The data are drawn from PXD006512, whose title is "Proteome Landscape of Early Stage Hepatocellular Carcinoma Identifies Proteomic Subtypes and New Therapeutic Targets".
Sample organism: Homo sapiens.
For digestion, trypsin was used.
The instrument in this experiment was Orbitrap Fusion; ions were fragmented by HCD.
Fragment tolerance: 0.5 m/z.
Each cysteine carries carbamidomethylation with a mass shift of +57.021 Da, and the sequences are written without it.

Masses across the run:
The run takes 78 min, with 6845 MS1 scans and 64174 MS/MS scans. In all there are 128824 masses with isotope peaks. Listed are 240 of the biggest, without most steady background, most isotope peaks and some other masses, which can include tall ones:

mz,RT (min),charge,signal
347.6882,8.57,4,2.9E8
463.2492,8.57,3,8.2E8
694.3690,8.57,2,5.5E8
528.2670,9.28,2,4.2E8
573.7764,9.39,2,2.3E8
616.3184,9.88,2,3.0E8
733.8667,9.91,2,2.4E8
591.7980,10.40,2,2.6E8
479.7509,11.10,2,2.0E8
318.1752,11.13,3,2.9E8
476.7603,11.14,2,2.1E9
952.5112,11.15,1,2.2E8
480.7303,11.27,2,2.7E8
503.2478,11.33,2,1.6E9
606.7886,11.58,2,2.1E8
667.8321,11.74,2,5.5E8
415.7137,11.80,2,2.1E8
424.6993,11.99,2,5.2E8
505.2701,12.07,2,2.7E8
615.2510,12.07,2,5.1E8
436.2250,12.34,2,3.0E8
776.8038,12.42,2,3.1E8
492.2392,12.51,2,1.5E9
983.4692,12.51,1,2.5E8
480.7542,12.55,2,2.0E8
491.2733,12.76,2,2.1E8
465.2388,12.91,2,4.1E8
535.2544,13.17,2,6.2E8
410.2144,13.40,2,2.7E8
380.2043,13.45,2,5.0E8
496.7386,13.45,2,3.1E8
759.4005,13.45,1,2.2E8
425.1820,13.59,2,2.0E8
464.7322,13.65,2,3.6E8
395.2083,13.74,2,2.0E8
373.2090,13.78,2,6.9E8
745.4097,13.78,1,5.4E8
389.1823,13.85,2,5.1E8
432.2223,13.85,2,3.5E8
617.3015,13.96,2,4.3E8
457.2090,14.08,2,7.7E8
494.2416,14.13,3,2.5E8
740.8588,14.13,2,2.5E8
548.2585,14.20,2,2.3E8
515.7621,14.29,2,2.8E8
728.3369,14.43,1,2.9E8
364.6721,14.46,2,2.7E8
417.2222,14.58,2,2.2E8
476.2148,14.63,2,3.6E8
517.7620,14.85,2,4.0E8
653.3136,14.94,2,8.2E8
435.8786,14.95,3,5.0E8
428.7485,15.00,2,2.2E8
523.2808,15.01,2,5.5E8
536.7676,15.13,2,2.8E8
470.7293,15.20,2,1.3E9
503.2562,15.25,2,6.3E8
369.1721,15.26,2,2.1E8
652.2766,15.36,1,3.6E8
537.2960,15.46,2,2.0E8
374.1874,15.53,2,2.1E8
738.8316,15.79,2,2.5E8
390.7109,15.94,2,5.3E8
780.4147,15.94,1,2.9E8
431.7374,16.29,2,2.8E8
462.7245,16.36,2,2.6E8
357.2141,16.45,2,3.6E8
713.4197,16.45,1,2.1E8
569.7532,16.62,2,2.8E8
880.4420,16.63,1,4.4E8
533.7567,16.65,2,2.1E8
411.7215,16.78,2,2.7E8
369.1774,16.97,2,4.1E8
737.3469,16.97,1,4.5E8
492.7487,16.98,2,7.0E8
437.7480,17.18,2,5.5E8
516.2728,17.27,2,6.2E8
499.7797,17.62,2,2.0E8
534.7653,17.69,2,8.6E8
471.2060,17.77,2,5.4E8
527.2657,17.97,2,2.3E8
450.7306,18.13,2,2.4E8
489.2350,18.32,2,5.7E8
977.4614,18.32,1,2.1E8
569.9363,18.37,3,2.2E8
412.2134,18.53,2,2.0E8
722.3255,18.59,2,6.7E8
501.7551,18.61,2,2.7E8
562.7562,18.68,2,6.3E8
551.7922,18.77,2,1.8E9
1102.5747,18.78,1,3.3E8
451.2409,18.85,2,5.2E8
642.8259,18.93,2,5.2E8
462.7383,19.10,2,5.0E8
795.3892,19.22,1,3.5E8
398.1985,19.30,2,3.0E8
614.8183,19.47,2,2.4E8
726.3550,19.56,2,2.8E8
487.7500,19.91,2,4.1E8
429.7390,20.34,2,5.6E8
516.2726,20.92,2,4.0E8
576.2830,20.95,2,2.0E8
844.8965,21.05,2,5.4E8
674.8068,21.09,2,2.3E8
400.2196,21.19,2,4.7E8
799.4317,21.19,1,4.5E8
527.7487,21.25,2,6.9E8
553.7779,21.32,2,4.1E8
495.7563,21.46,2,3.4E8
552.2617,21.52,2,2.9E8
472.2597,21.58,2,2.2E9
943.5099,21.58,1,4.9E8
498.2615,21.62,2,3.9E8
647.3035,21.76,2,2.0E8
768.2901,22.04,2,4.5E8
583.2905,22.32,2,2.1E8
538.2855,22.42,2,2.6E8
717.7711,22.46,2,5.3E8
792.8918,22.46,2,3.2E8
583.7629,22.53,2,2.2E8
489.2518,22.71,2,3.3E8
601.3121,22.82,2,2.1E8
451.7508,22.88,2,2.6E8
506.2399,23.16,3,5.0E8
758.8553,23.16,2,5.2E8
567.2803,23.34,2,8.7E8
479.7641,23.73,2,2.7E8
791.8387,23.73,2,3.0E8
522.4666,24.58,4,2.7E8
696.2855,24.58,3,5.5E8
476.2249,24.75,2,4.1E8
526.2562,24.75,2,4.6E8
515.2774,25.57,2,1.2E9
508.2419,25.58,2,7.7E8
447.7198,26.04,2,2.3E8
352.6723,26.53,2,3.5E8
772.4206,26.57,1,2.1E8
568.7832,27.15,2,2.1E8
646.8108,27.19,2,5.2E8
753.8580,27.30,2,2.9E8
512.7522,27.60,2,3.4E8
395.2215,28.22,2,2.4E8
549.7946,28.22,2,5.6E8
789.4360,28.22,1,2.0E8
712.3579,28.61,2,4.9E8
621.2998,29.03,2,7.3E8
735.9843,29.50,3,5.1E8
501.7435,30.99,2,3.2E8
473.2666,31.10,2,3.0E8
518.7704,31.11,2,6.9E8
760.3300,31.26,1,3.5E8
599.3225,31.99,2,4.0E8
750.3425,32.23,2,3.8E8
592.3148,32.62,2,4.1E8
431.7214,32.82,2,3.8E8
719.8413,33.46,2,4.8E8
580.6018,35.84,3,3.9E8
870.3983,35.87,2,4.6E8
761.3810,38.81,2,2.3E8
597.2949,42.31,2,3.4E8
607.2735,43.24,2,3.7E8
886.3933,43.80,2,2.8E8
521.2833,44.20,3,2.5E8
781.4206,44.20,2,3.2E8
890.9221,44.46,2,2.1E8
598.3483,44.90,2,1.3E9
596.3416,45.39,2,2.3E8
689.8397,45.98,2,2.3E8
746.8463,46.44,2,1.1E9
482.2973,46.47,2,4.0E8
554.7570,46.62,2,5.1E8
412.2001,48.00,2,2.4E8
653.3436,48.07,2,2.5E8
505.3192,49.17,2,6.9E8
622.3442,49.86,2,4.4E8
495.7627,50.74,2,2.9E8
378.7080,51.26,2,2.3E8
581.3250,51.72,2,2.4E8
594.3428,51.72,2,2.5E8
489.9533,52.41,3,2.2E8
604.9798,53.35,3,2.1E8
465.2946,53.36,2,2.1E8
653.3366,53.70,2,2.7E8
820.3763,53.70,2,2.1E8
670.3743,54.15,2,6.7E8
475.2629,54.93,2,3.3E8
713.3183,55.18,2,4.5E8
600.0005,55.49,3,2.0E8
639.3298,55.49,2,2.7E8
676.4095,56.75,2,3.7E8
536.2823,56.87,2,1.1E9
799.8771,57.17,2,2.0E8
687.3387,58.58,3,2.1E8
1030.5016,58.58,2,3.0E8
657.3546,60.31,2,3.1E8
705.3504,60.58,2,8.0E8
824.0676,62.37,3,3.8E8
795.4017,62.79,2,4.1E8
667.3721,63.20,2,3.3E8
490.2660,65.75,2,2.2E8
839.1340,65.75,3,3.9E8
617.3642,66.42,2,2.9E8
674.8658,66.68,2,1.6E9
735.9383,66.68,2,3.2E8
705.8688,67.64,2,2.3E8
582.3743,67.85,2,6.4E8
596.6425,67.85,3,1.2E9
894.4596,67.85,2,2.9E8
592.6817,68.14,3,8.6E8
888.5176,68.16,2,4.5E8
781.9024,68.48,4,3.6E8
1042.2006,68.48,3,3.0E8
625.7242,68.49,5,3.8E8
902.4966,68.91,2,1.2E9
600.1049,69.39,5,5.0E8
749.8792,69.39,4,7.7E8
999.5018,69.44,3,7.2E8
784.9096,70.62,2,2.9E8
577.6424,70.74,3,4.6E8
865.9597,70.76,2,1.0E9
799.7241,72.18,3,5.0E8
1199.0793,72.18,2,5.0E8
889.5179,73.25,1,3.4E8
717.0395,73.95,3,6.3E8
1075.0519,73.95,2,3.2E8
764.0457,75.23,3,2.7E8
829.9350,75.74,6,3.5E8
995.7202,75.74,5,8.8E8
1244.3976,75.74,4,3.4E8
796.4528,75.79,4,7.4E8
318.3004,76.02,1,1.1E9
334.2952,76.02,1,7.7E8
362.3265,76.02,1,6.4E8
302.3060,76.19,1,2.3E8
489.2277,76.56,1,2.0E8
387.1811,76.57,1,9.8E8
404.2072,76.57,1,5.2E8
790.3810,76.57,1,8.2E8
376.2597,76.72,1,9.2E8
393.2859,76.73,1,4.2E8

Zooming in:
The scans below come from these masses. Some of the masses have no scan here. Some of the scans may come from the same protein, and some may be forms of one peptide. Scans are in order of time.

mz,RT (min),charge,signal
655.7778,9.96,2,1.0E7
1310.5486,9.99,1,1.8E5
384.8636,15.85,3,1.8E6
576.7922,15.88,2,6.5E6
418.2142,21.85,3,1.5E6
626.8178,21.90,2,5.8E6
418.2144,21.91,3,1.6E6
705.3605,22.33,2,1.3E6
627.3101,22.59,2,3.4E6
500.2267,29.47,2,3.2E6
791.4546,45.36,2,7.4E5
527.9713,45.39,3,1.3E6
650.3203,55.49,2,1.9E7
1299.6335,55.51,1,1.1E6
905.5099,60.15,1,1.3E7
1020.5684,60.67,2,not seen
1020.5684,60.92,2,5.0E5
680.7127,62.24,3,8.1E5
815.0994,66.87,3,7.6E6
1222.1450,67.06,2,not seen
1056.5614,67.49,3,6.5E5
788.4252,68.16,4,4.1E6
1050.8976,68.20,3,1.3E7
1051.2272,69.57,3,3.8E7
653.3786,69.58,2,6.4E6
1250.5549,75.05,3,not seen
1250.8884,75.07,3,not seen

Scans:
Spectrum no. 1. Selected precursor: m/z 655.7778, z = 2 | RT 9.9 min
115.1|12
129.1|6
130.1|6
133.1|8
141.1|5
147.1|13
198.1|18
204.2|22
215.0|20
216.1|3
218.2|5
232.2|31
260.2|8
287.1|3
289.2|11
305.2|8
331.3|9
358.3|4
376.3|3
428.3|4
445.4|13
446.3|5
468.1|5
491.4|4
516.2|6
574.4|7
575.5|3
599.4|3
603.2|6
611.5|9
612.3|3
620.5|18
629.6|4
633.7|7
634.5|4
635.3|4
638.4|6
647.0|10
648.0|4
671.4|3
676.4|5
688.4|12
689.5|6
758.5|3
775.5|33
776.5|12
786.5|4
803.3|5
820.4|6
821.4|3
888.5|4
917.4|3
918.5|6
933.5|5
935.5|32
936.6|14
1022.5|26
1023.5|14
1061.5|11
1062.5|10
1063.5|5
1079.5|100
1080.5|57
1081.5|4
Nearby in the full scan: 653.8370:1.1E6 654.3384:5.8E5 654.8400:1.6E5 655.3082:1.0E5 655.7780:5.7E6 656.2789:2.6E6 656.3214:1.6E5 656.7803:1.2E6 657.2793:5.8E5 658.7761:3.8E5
What each peak is: 147.1: y1 | 260.2: y2 | 331.3: y3 | 445.4: y4 | 574.4: y5 | 688.4: y6 | 775.5: y7 | 935.5: y8 | 1022.5: y9 | 1079.5: y10 | 620.5: y11(2+) | 232.2: b2 | 289.2: b3 | 376.3: b4 | 129.1: y1-H2O | 428.3: y4-NH3 | 671.4: y6-NH3 | 758.5: y7-NH3 | 917.4: y8-H2O | 918.5: y8-NH3 | 1061.5: y10-H2O | 611.5: y11-H2O(2+) | 358.3: b4-H2O | 204.2: a2 | 647.0: precursor-H2O(2+) | 446.3: y4 iso1 | 575.5: y5 iso1 | 689.5: y6 iso1 | 776.5: y7 iso1 | 936.6: y8 iso1 | 1023.5: y9 iso1 | 1080.5: y10 iso1
Sequences that fit: {"ACGSCSNENALK": "almost certain, 99%"}

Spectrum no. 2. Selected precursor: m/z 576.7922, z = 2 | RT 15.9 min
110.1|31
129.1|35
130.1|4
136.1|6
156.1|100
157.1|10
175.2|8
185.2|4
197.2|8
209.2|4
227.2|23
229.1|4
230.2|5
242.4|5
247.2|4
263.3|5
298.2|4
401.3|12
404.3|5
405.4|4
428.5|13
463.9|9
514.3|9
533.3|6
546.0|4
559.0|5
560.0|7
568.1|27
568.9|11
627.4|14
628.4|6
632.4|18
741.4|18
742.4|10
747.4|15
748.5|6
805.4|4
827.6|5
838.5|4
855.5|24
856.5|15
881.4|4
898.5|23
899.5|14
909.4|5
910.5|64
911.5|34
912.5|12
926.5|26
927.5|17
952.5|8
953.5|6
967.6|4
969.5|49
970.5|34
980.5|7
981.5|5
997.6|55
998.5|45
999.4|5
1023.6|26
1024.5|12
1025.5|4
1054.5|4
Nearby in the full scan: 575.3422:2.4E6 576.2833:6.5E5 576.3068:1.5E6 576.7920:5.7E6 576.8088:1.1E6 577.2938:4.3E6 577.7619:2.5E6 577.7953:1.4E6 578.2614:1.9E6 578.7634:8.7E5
What each peak is: 156.1: y1 | 227.2: y2 | 298.2: y3 | 401.3: b3 | 514.3: b4 | 627.4: b5 | 741.4: b6 | 855.5: b7 | 428.5: b7(2+) | 926.5: b8 | 463.9: b8(2+) | 997.6: b9 | 209.2: y2-H2O | 838.5: b7-NH3 | 909.4: b8-NH3 | 980.5: b9-NH3 | 129.1: a1 | 898.5: a8 | 568.1: precursor-H2O(2+) | 110.1: imm(H) | 628.4: b5 iso1 | 742.4: b6 iso1 | 856.5: b7 iso1 | 927.5: b8 iso1 | 981.5: b9-NH3 iso1
Sequences that fit: {"REDLLNNAAH": "almost certain, 99%"}

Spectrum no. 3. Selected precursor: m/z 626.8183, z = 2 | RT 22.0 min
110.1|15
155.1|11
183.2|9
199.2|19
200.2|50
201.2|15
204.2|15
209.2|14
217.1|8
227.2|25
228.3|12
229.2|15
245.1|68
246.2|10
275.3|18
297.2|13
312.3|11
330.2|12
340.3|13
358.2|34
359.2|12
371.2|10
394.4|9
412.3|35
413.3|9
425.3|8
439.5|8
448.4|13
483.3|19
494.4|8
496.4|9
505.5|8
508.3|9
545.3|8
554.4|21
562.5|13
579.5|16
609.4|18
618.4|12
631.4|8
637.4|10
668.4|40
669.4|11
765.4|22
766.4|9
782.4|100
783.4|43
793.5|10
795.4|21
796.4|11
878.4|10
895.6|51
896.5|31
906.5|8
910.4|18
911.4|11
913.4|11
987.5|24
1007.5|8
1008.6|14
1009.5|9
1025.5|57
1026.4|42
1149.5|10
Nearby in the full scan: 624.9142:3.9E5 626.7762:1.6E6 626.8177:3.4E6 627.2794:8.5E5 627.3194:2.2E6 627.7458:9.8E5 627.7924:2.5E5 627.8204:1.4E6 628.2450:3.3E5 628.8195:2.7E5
What each peak is: 204.2: y2 | 275.3: y3 | 412.3: y4 | 483.3: y5 | 554.4: y6 | 668.4: y7 | 782.4: y8 | 895.6: y9 | 448.4: y9(2+) | 1008.6: y10 | 562.5: y11(2+) | 245.1: b2 | 358.2: b3 | 394.4: y4-H2O | 765.4: y8-NH3 | 227.2: b2-H2O | 340.3: b3-H2O | 217.1: a2 | 330.2: a3 | 110.1: imm(H) | 413.3: y4 iso1 | 669.4: y7 iso1 | 766.4: y8-NH3 iso1 | 783.4: y8 iso1 | 896.5: y9 iso1 | 1009.5: y10 iso1
Sequences that fit: {"EDLLNNAAHAGK": "almost certain, 99%"}

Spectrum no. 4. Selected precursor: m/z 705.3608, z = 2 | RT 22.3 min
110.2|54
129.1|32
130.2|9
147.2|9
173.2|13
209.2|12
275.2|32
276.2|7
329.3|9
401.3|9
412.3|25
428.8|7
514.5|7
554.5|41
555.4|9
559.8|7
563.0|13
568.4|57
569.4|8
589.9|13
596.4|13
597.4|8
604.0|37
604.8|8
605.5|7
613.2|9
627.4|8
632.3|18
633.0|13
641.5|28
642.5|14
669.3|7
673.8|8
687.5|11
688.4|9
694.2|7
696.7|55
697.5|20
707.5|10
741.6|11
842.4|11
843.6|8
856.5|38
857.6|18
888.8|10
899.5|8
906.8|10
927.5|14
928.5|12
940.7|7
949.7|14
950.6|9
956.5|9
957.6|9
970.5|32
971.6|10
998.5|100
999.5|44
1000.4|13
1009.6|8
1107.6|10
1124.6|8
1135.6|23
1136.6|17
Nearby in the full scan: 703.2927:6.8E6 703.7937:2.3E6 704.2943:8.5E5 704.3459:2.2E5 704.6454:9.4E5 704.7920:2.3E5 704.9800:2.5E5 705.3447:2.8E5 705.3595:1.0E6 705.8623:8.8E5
Relative to scan 3, this peptide measures about 157.09 Da heavier. Recurring here: that scan's y3, y4 and y6.
What each peak is: 147.2: y1 | 275.2: y3 | 412.3: y4 | 554.5: y6 | 669.3: y7 | 1009.6: y10 | 1124.6: y11 | 563.0: y11(2+) | 401.3: b3 | 514.5: b4 | 627.4: b5 | 856.5: b7 | 428.8: b7(2+) | 927.5: b8 | 998.5: b9 | 1135.6: b10 | 568.4: b10(2+) | 604.0: b11(2+) | 632.3: b12(2+) | 129.1: a1 | 899.5: a8 | 1107.6: y11-NH3 or a10 | 696.7: precursor-H2O(2+) | 110.2: imm(H) | 555.4: y6 iso1 | 857.6: b7 iso1 | 999.5: b9 iso1 | 1136.6: b10 iso1
Sequences that fit: {"REDLLNN[Deamidated]AAHAGK": "almost certain, 99%"}

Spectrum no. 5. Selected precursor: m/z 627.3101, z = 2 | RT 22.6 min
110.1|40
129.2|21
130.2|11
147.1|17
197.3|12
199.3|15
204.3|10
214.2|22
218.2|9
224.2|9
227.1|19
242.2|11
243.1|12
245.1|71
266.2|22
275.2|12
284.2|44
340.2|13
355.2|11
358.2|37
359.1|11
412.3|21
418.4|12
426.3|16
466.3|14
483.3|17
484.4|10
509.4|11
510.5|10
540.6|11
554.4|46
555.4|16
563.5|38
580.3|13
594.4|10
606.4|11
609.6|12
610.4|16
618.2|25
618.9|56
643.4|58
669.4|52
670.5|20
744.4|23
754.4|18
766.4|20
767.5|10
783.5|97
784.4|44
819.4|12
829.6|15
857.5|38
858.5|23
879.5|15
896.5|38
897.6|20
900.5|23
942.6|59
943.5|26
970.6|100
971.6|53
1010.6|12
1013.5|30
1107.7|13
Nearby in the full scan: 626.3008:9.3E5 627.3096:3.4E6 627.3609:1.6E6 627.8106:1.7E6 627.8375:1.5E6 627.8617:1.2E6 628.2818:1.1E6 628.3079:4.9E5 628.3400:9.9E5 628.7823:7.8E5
Against scan 3, this peptide measures about 0.98 Da heavier. Recurring here: that scan's b2, b3, y2, y3, y4, y5 and y6.
What each peak is: 147.1: y1 | 204.3: y2 | 275.2: y3 | 412.3: y4 | 483.3: y5 | 554.4: y6 | 669.4: y7 | 783.5: y8 | 896.5: y9 | 245.1: b2 | 358.2: b3 | 1107.7: b11 | 129.2: y1-H2O | 466.3: y5-NH3 | 766.4: y8-NH3 | 879.5: y9-NH3 | 227.1: b2-H2O | 340.2: b3-H2O | 754.4: b7-NH3 | 110.1: imm(H) | 359.1: b3 iso1 | 555.4: y6 iso1 | 670.5: y7 iso1 | 767.5: y8-NH3 iso1 | 784.4: y8 iso1 | 897.6: y9 iso1
Sequences that fit: {"EDLLNN[Deamidated]AAHAGK": "highly likely, 95%"}

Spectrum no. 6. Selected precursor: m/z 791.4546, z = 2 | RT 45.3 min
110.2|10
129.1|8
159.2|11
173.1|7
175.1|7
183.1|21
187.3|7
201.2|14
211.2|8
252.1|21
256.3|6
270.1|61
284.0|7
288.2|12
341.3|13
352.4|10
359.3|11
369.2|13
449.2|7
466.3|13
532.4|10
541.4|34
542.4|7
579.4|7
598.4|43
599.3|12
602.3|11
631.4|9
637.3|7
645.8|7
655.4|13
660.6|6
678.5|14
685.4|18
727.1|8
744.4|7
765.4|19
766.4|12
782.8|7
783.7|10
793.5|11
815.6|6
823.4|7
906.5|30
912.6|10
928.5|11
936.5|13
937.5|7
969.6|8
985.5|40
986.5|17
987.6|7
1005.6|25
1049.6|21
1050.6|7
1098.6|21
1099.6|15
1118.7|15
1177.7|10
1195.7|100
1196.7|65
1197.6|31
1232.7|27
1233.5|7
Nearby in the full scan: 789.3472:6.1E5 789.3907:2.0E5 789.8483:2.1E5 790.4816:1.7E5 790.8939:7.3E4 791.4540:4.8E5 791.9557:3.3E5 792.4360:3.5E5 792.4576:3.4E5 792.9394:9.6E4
What each peak is: 541.4: y5 | 678.5: y6 | 765.4: y7 | 928.5: y8 | 985.5: y9 | 1098.6: y10 | 1195.7: y11 | 598.4: y11(2+) | 201.2: b2 | 288.2: b3 | 129.1: y1-H2O | 660.6: y6-H2O | 1177.7: y11-H2O | 183.1: b2-H2O | 270.1: b3-H2O | 369.2: b4-H2O | 466.3: b5-H2O | 579.4: b6-H2O | 637.3: b7-NH3 | 173.1: a2 | 359.3: a4 | 110.2: imm(H) | 542.4: y5 iso1 | 766.4: y7 iso1 | 986.5: y9 iso1 | 1099.6: y10 iso1 | 1196.7: y11 iso1
Sequences that fit: {"ISSVPIGYSHPALLK": "almost certain, 99%"}

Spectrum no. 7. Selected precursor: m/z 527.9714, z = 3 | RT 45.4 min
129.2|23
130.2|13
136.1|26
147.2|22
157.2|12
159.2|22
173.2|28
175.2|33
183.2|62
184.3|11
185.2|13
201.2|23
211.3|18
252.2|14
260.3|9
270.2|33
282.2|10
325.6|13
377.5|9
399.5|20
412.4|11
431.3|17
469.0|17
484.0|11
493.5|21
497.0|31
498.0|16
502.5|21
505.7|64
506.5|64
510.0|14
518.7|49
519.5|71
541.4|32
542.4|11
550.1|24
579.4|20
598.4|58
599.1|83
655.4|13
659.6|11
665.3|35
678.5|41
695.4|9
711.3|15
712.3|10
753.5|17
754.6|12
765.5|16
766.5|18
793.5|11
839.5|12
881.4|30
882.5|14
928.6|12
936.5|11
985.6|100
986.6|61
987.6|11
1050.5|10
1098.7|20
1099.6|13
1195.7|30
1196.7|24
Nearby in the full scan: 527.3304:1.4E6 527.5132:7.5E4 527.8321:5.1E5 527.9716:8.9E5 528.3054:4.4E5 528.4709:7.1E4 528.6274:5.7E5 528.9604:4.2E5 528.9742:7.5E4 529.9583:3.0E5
Same neutral mass as scan 6, at another charge and at about the same time. Shared peaks include that scan's y5, y6, y7, y8, y9, y10, y11 and y11(2+).
What each peak is: 147.2: y1 | 260.3: y2 | 541.4: y5 | 678.5: y6 | 765.5: y7 | 928.6: y8 | 985.6: y9 | 493.5: y9(2+) | 1098.7: y10 | 550.1: y10(2+) | 1195.7: y11 | 598.4: y11(2+) | 201.2: b2 | 129.2: y1-H2O | 183.2: b2-H2O | 270.2: b3-H2O | 579.4: b6-H2O | 173.2: a2 | 136.1: imm(Y) | 542.4: y5 iso1 | 986.6: y9 iso1 | 1099.6: y10 iso1 | 1196.7: y11 iso1
Sequences that fit: {"ISSVPIGYSHPALLK": "almost certain, 99%"}

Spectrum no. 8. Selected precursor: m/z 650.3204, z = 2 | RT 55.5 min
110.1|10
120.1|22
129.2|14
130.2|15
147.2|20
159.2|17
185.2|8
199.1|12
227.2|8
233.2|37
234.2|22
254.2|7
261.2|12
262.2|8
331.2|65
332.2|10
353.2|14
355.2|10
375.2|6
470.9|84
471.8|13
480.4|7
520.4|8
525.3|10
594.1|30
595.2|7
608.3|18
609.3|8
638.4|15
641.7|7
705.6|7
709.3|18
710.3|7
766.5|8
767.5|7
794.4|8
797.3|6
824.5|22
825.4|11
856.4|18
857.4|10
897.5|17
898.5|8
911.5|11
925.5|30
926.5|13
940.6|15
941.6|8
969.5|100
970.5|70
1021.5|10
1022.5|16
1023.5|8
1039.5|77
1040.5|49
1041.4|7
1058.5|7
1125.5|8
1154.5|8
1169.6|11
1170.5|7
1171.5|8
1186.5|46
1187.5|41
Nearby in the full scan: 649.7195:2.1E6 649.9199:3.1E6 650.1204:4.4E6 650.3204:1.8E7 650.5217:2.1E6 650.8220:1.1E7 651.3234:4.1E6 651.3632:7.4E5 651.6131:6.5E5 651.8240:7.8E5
What each peak is: 147.2: y1 | 234.2: y2 | 331.2: y3 | 525.3: y5 | 638.4: y6 | 824.5: y7 | 925.5: y8 | 1039.5: y9 | 520.4: y9(2+) | 1186.5: y10 | 594.1: y10(2+) | 261.2: b2 | 375.2: b3 | 969.5: b8 | 130.2: y1-NH3 | 254.2: y5-H2O(2+) | 1021.5: y9-H2O | 1022.5: y9-NH3 | 1169.6: y10-NH3 | 233.2: a2 | 120.1: imm(F) | 159.2: imm(W) | 825.4: y7 iso1 | 926.5: y8 iso1 | 970.5: b8 iso1 | 1023.5: y9-NH3 iso1 | 1040.5: y9 iso1 | 1170.5: y10-NH3 iso1 | 1187.5: y10 iso1
Sequences that fit: {"IFNTWLGDPSK and a sodium ion in place of a proton (+21.982 Da), position not fixed by the fragments": "highly likely, 90%"}

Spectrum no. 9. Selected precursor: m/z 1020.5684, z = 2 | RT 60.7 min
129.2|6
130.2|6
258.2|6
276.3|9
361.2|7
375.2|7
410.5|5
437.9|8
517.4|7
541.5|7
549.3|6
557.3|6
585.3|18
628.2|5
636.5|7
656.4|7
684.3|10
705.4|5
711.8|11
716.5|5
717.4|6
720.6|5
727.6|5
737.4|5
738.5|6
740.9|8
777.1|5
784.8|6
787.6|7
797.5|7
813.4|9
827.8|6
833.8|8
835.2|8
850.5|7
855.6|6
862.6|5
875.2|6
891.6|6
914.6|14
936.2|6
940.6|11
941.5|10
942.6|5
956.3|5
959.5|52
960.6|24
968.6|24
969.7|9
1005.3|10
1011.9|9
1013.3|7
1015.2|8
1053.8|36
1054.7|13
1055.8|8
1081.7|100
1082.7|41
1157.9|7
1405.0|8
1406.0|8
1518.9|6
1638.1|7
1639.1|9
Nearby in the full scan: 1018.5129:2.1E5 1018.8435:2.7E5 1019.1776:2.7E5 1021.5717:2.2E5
What each peak is: 276.3: y2 | 375.2: y3 | 636.5: y5 | 862.6: y7 | 959.5: y8 | 361.2: b3 | 517.4: b4 | 855.6: b8 | 968.6: b9 | 1081.7: b10 | 541.5: b10(2+) | 1405.0: b13 | 1518.9: b14 | 833.8: b15(2+) | 129.2: y1-H2O | 130.2: y1-NH3 | 258.2: y2-H2O | 940.6: a9 | 1053.8: a10 | 1011.9: precursor-H2O(2+) | 960.6: y8 iso1 | 969.7: b9 iso1 | 1082.7: b10 iso1 | 1406.0: b13 iso1
Sequences that fit: {"FVNRPALGILPPENFVEK": "almost certain, 99%"}

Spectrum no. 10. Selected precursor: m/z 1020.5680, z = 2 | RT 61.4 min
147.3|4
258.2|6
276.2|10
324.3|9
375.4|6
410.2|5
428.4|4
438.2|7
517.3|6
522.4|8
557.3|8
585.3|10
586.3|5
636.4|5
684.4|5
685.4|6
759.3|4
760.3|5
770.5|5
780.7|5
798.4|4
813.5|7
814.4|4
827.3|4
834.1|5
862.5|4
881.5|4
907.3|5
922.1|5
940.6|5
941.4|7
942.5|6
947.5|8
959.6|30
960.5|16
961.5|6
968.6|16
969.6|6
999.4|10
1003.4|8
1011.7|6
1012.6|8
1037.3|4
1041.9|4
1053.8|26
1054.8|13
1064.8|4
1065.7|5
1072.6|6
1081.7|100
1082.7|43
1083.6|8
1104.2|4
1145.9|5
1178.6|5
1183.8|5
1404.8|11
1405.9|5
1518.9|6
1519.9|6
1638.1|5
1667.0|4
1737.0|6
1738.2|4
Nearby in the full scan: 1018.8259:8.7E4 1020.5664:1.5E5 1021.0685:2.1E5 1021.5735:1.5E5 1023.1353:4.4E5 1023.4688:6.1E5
The same precursor as scan 9. Recurring here: scan 9's b9, b10, b13, b14, y2, y5, y7 and y8.
What each peak is: 276.2: y2 | 522.4: y4 | 636.4: y5 | 862.5: y7 | 959.6: y8 | 1072.6: y9 | 517.3: b4 | 685.4: b6 | 798.4: b7 | 968.6: b9 | 1081.7: b10 | 1178.6: b11 | 1404.8: b13 | 1518.9: b14 | 258.2: y2-H2O | 770.5: a7 | 940.6: a9 | 1053.8: a10 | 1737.0: a16 | 1011.7: precursor-H2O(2+) | 960.5: y8 iso1 | 969.6: b9 iso1 | 1082.7: b10 iso1 | 1405.9: b13 iso1 | 1519.9: b14 iso1
Sequences that fit: {"FVNRPALGILPPENFVEK": "almost certain, 99%"}

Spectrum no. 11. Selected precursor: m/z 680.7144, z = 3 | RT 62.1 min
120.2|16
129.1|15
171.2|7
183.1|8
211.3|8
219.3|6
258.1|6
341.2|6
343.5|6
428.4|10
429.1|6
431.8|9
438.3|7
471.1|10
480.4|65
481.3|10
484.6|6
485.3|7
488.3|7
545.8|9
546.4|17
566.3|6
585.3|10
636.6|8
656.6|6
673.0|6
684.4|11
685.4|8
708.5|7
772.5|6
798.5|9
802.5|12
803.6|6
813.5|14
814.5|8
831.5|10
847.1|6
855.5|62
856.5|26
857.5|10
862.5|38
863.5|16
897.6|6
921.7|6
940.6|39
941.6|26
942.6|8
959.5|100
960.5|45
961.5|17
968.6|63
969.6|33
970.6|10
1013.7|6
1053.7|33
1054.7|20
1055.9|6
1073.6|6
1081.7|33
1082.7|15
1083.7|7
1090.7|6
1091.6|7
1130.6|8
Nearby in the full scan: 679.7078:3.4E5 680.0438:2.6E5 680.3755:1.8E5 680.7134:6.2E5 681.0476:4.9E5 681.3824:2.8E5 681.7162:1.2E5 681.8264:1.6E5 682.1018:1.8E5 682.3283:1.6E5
The same neutral mass as scan 10, in a different charge state. Recurring here: that scan's b6, b7, b9, b10, y7 and y8.
What each peak is: 862.5: y7 | 431.8: y7(2+) | 959.5: y8 | 480.4: y8(2+) | 897.6: y16(2+) | 685.4: b6 | 343.5: b6(2+) | 798.5: b7 | 855.5: b8 | 428.4: b8(2+) | 968.6: b9 | 485.3: b9(2+) | 1081.7: b10 | 129.1: y1-H2O | 258.1: y2-H2O | 831.5: y15-H2O(2+) | 120.2: imm(F) | 856.5: b8 iso1 | 863.5: y7 iso1 | 960.5: y8 iso1 | 969.6: b9 iso1 | 1082.7: b10 iso1
Sequences that fit: {"FVNRPALGILPPENFVEK": "highly likely, 90%"}

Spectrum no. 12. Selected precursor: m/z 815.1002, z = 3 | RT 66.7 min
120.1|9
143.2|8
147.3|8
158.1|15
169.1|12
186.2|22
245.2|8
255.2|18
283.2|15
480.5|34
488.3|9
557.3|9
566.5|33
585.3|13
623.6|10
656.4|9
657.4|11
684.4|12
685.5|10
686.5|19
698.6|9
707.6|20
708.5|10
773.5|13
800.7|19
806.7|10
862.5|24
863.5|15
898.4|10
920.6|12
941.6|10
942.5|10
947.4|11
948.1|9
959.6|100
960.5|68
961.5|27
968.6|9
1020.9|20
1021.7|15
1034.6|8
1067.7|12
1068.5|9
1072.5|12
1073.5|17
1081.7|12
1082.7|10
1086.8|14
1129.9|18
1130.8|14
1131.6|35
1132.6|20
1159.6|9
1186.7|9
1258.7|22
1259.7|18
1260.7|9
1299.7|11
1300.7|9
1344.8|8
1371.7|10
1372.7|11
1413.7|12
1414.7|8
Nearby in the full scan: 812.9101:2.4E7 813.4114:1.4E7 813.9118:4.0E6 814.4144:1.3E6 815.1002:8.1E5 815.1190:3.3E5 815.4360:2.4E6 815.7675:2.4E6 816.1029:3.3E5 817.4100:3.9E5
Compared with scan 9, the neutral mass is about 403.16 Da heavier. Shared peaks include scan 9's y7 and y8. Moved by the same mass: that scan's b4 to 920.6 (b8 here), b8 to 1258.7 (b12 here), b9 to 1371.7 (b13 here).
What each peak is: 147.3: y1 | 862.5: y7 | 959.6: y8 | 480.5: y8(2+) | 1072.5: y9 | 947.4: y17(2+) | 1020.9: y18(2+) | 1129.9: y20(2+) | 186.2: b2 | 920.6: b8 | 1258.7: b12 | 1371.7: b13 | 686.5: b13(2+) | 941.6: y8-H2O | 169.1: b2-NH3 | 255.2: b3-H2O | 158.1: a2 | 245.2: a3 | 120.1: imm(F) | 863.5: y7 iso1 | 960.5: y8 iso1 | 1259.7: b12 iso1 | 1372.7: b13 iso1
Sequences that fit: {"NASMFVNRPALGILPPENFVEK": "almost certain, 98%"}

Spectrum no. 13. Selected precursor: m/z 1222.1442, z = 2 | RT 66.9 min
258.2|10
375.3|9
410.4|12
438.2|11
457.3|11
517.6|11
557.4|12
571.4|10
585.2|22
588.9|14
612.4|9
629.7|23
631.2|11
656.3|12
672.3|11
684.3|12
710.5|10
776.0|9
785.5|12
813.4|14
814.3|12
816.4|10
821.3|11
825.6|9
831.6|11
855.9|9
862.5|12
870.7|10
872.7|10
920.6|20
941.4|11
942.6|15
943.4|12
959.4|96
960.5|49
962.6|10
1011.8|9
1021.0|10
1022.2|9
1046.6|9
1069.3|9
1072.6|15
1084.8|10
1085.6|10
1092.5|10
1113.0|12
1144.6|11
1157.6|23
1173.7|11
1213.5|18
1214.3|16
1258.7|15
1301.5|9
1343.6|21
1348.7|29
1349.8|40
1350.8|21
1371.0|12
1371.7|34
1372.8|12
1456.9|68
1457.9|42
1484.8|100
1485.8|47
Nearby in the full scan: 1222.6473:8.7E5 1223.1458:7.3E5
Same neutral mass as scan 12, in a different charge state and at about the same time. The peaks in common include scan 12's b8, b12, b13, y7, y8 and y9.
What each peak is: 375.3: y3 | 862.5: y7 | 959.4: y8 | 1072.6: y9 | 920.6: b8 | 1258.7: b12 | 1371.7: b13 | 1484.8: b14 | 1084.8: b20(2+) | 258.2: y2-H2O | 941.4: y8-H2O | 960.5: y8 iso1 | 1372.8: b13 iso1 | 1485.8: b14 iso1
Sequences that fit: {"NASMFVNRPALGILPPENFVEK": "highly likely, 90%"}

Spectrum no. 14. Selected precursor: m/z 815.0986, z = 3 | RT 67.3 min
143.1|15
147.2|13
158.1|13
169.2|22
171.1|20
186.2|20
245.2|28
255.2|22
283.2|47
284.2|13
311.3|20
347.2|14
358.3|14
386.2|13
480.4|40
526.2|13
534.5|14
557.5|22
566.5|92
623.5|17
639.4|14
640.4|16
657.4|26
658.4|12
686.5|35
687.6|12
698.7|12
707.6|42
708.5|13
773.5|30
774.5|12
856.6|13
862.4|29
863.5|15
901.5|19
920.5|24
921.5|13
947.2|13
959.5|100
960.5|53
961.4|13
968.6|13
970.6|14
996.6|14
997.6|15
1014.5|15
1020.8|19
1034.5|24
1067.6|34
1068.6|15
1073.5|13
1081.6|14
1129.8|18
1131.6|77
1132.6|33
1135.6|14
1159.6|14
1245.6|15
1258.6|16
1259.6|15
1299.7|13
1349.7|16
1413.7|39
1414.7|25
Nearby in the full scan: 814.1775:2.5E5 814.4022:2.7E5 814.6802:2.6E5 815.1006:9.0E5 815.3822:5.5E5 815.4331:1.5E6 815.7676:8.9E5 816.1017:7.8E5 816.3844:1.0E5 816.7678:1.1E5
The same neutral mass as scan 13, in a different charge state and at about the same time. Recurring here: that scan's b8, b12, y7 and y8.
What each peak is: 147.2: y1 | 862.4: y7 | 959.5: y8 | 480.4: y8(2+) | 947.2: y17(2+) | 1020.8: y18(2+) | 1129.8: y20(2+) | 186.2: b2 | 920.5: b8 | 1258.6: b12 | 686.5: b13(2+) | 358.3: y3-NH3 | 169.2: b2-NH3 | 255.2: b3-H2O | 386.2: b4-H2O | 158.1: a2 | 245.2: a3 | 863.5: y7 iso1 | 921.5: b8 iso1 | 960.5: y8 iso1 | 1259.6: b12 iso1
Sequences that fit: {"NASMFVNRPALGILPPENFVEK": "almost certain, 99%"}

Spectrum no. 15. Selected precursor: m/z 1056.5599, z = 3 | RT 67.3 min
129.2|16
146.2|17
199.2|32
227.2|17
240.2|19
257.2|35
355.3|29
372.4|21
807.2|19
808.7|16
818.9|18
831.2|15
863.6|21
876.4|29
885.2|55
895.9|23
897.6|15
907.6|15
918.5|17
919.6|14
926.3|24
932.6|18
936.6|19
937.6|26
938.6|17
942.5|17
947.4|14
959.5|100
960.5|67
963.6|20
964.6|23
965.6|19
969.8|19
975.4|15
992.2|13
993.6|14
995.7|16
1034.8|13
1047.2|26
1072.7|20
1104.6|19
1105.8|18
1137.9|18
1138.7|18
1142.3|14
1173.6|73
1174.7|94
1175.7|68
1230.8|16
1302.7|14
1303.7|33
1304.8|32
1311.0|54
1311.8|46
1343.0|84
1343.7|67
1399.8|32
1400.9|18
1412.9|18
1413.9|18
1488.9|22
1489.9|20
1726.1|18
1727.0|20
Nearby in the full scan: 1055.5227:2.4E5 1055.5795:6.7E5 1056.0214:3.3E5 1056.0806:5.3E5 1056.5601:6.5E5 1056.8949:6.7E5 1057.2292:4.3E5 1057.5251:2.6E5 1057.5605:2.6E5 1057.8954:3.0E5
Against scan 12, this peptide measures about 724.38 Da heavier. The peaks in common include scan 12's y8, y9 and y17(2+).
What each peak is: 959.5: y8 | 1072.7: y9 | 947.4: y17(2+) | 1173.6: y21(2+) | 1230.8: y22(2+) | 1343.0: y24(2+) | 227.2: b2 | 355.3: b3 | 1488.9: b13 | 992.2: b18(2+) | 129.2: y1-H2O | 942.5: y8-NH3 | 199.2: a2 | 963.6: b17(2+) or b9-NH3 | 960.5: y8 iso1 | 1489.9: b13 iso1
Sequences that fit: {"LIQQPQNASM[Oxidation]FVN[Deamidated]RPALGILPPENFVEK": "about even, 50%", "LIQQPQNASM[Oxidation]FVNRPALGILPPEN[Deamidated]FVEK": "less likely, 20%", "LIQQPQN[Deamidated]ASM[Oxidation]FVNRPALGILPPENFVEK": "less likely, 10%"}
Same sequence; the site is what is uncertain.

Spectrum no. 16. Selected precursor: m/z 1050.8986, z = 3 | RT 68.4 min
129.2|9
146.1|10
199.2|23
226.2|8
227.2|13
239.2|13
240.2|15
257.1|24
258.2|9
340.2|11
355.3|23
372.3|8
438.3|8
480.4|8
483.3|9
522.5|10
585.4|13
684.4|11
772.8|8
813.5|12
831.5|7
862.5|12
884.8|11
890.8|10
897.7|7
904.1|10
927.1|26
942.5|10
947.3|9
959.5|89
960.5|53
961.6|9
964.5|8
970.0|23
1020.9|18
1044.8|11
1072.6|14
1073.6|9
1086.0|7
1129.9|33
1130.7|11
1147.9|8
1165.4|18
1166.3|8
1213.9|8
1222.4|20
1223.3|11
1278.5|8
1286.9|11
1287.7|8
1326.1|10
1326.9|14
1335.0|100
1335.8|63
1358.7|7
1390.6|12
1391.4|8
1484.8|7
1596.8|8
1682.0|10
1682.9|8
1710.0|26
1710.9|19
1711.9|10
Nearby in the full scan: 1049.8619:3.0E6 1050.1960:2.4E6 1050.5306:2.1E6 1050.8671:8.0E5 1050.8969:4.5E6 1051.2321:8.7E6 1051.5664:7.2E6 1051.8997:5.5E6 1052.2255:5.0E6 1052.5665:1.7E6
Against scan 12, this peptide measures about 707.40 Da heavier. Shared peaks include that scan's y7, y8, y8(2+), y9, y17(2+), y18(2+) and y20(2+).
What each peak is: 522.5: y4 | 862.5: y7 | 959.5: y8 | 480.4: y8(2+) | 1072.6: y9 | 897.7: y16(2+) | 947.3: y17(2+) | 1020.9: y18(2+) | 1086.0: y19(2+) | 1129.9: y20(2+) | 1165.4: y21(2+) | 1222.4: y22(2+) | 1335.0: y24(2+) | 227.2: b2 | 355.3: b3 | 483.3: b4 | 129.2: y1-H2O | 942.5: y8-NH3 | 831.5: y15-H2O(2+) | 199.2: a2 | 960.5: y8 iso1 | 1073.6: y9 iso1
Sequences that fit: {"LIQQPQNASMFVNRPALGILPPENFVEK": "almost certain, 99%"}

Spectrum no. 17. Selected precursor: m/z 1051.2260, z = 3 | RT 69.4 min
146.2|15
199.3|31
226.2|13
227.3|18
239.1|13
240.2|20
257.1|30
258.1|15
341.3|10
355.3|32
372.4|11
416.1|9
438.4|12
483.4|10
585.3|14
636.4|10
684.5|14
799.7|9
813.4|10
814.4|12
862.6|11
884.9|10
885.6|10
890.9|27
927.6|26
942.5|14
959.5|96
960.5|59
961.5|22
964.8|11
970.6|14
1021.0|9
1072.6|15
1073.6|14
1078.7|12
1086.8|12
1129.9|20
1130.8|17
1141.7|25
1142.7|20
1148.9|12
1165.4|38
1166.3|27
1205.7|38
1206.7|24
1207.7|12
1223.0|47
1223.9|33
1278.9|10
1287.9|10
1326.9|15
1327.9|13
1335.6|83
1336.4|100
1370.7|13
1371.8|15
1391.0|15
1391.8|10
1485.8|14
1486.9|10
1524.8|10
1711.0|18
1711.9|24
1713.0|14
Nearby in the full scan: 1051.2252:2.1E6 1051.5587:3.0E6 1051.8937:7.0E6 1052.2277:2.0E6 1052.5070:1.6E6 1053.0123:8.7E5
What each peak is: 636.4: y5 | 862.6: y7 | 959.5: y8 | 1072.6: y9 | 1021.0: y18(2+) | 1086.8: y19(2+) | 1165.4: y21(2+) | 1223.0: y22(2+) | 1335.6: y24(2+) | 227.3: b2 | 355.3: b3 | 483.4: b4 | 942.5: y8-NH3 | 199.3: a2 | 890.9: y24(3+) or b16-NH3(2+) | 960.5: y8 iso1
Sequences that fit: {"LIQQPQNASMFVN[Deamidated]RPALGILPPENFVEK": "less likely, 30%"}

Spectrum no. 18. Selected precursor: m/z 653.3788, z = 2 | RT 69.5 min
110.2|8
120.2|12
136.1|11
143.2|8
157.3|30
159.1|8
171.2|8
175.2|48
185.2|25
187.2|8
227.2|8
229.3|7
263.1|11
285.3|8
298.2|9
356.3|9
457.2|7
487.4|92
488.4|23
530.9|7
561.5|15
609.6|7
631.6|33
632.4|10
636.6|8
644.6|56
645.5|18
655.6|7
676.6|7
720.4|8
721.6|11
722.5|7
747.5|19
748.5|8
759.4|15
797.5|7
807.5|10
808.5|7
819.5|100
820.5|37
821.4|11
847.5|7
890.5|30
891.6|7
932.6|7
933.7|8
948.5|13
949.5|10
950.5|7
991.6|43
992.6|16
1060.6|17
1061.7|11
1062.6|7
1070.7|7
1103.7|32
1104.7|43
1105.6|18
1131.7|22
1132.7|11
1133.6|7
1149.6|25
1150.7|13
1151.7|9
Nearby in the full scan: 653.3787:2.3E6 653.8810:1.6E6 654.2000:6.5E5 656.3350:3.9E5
What each peak is: 175.2: y1 | 487.4: y4 | 561.5: y10(2+) | 185.2: b2 | 298.2: b3 | 819.5: b8 | 932.6: b9 | 1060.6: b10 | 1131.7: b11 | 229.3: y2-NH3 | 356.3: y3-H2O | 720.4: y6-NH3 | 890.5: y8-NH3 | 991.6: y9-NH3 | 1104.7: y10-NH3 | 157.3: a2 | 644.6: precursor-H2O(2+) | 488.4: y4 iso1 | 820.5: b8 iso1 | 891.6: y8-NH3 iso1 | 992.6: y9-NH3 iso1 | 1061.7: b10 iso1 | 1105.6: y10-NH3 iso1 | 1132.7: b11 iso1
Sequences that fit: {"ALLTGLLDLQAR with a sodium ion in place of a proton (+21.982 Da); the site is not settled": "highly likely, 90%"}

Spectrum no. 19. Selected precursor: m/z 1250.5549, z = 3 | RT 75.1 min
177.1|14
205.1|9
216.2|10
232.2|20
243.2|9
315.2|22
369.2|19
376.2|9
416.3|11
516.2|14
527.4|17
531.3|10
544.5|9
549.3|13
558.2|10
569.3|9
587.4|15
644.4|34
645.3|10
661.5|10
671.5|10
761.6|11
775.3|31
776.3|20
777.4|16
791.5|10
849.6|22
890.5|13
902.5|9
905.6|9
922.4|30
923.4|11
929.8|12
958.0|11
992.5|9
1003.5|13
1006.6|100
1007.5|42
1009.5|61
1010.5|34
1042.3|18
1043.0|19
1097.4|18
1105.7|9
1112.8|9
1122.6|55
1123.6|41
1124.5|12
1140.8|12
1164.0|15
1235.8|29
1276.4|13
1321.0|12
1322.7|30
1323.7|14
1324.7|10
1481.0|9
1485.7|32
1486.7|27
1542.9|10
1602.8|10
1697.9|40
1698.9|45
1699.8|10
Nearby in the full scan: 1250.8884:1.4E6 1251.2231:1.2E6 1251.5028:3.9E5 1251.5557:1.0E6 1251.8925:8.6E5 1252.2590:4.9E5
What each peak is: 232.2: y2 | 369.2: y3 | 516.2: y4 | 587.4: y5 | 644.4: y6 | 775.3: y7 | 922.4: y8 | 1009.5: y9 | 1122.6: y10 | 1235.8: y11 | 1322.7: y12 | 1485.7: y13 | 1697.9: y15 | 849.6: y15(2+) | 929.8: y16(2+) | 958.0: y17(2+) | 1006.6: y18(2+) | 671.5: y18(3+) | 1042.3: y19(2+) | 205.1: b2 | 549.3: b5 | 791.5: b7 | 569.3: y5-H2O | 992.5: y9-NH3 | 531.3: b5-H2O | 1003.5: b9-H2O | 177.1: a2 | 645.3: y6 iso1 | 776.3: y7 iso1 | 923.4: y8 iso1 | 1010.5: y9 iso1 | 1123.6: y10 iso1 | 1323.7: y12 iso1 | 1486.7: y13 iso1 | 1698.9: y15 iso1
Sequences that fit: {"GFSQEELETCMINQAPGCPDYSILSFMGAFHGR": "almost certain, 99%"}

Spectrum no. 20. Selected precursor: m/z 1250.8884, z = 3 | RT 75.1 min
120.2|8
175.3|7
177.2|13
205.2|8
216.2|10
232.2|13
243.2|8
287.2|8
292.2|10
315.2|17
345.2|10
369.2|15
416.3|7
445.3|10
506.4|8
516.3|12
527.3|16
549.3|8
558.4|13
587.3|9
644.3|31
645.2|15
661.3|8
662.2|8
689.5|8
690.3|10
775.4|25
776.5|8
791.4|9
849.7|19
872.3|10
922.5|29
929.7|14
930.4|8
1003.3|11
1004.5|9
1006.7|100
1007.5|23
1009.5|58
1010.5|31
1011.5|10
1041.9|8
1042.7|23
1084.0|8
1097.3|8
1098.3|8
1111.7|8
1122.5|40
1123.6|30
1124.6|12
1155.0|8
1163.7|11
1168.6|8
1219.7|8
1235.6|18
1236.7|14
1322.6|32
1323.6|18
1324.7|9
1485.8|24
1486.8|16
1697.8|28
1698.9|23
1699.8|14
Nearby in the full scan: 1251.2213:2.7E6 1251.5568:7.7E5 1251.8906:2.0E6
What each peak is: 175.3: y1 | 232.2: y2 | 369.2: y3 | 516.3: y4 | 587.3: y5 | 644.3: y6 | 775.4: y7 | 922.5: y8 | 1009.5: y9 | 1122.5: y10 | 1235.6: y11 | 1322.6: y12 | 1485.8: y13 | 1697.8: y15 | 849.7: y15(2+) | 929.7: y16(2+) | 1006.7: y18(2+) | 1041.9: y19(2+) | 1219.7: y22(2+) | 205.2: b2 | 292.2: b3 | 549.3: b5 | 791.4: b7 | 1097.3: y20-H2O(2+) | 661.3: b6-NH3 | 177.2: a2 | 120.2: imm(F) | 645.2: y6 iso1 | 776.5: y7 iso1 | 1010.5: y9 iso1 | 1123.6: y10 iso1 | 1236.7: y11 iso1 | 1323.6: y12 iso1 | 1486.8: y13 iso1 | 1698.9: y15 iso1
Sequences that fit: {"GFSQEELETCMINQAPGCPDYSILSFMGAFHGR isolated at M+1": "highly likely, 90%"}

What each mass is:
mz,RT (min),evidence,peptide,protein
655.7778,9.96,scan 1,ACGSCSNENALK,ABAT
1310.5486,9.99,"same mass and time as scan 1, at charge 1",ACGSCSNENALK,ABAT
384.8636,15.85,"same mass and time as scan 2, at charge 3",REDLLNNAAH,ABAT
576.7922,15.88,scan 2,REDLLNNAAH,ABAT
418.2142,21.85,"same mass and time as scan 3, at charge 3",EDLLNNAAHAGK,ABAT
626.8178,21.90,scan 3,EDLLNNAAHAGK,ABAT
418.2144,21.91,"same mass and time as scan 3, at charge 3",EDLLNNAAHAGK,ABAT
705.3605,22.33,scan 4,REDLLNN[Deamidated]AAHAGK,ABAT
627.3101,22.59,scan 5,EDLLNN[Deamidated]AAHAGK,ABAT
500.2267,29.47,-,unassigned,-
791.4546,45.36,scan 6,ISSVPIGYSHPALLK,ABAT
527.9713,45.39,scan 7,ISSVPIGYSHPALLK,ABAT
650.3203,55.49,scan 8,IFNTWLGDPSK with a sodium ion in place of a proton (+21.982 Da); the site is not settled,ABAT
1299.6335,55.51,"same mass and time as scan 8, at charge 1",IFNTWLGDPSK with a sodium ion in place of a proton (+21.982 Da) (unlocalised),ABAT
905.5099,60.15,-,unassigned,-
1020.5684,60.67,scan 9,FVNRPALGILPPENFVEK,ABAT
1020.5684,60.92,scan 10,FVNRPALGILPPENFVEK,ABAT
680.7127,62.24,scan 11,FVNRPALGILPPENFVEK,ABAT
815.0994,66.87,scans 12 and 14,NASMFVNRPALGILPPENFVEK,ABAT
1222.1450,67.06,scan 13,NASMFVNRPALGILPPENFVEK,ABAT
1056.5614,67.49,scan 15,LIQQPQNASM[Oxidation]FVN[Deamidated]RPALGILPPENFVEK (site uncertain),ABAT
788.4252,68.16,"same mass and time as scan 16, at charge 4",LIQQPQNASMFVNRPALGILPPENFVEK,ABAT
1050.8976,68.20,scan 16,LIQQPQNASMFVNRPALGILPPENFVEK,ABAT
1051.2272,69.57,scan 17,LIQQPQNASMFVN[Deamidated]RPALGILPPENFVEK (only a guess),"ABAT, if the peptide is right"
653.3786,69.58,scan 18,ALLTGLLDLQAR + a sodium ion in place of a proton (+21.982 Da) (site open),ABAT
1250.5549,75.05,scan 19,GFSQEELETCMINQAPGCPDYSILSFMGAFHGR,ABAT
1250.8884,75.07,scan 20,GFSQEELETCMINQAPGCPDYSILSFMGAFHGR isolated at M+1,ABAT

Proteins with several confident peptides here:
- Scans 1, 2, 3, 4, 5, 6, 7, 8, 9, 10, 11, 12, 13, 14, 15, 16, 18, 19 and 20: 11 peptides of 4-aminobutyrate aminotransferase, mitochondrial (ABAT, P80404). These scans cover residues 100-142, 162-173, 188-220, 378-388 and 401-425 of its 500 residues. Scan 17 may belong here too.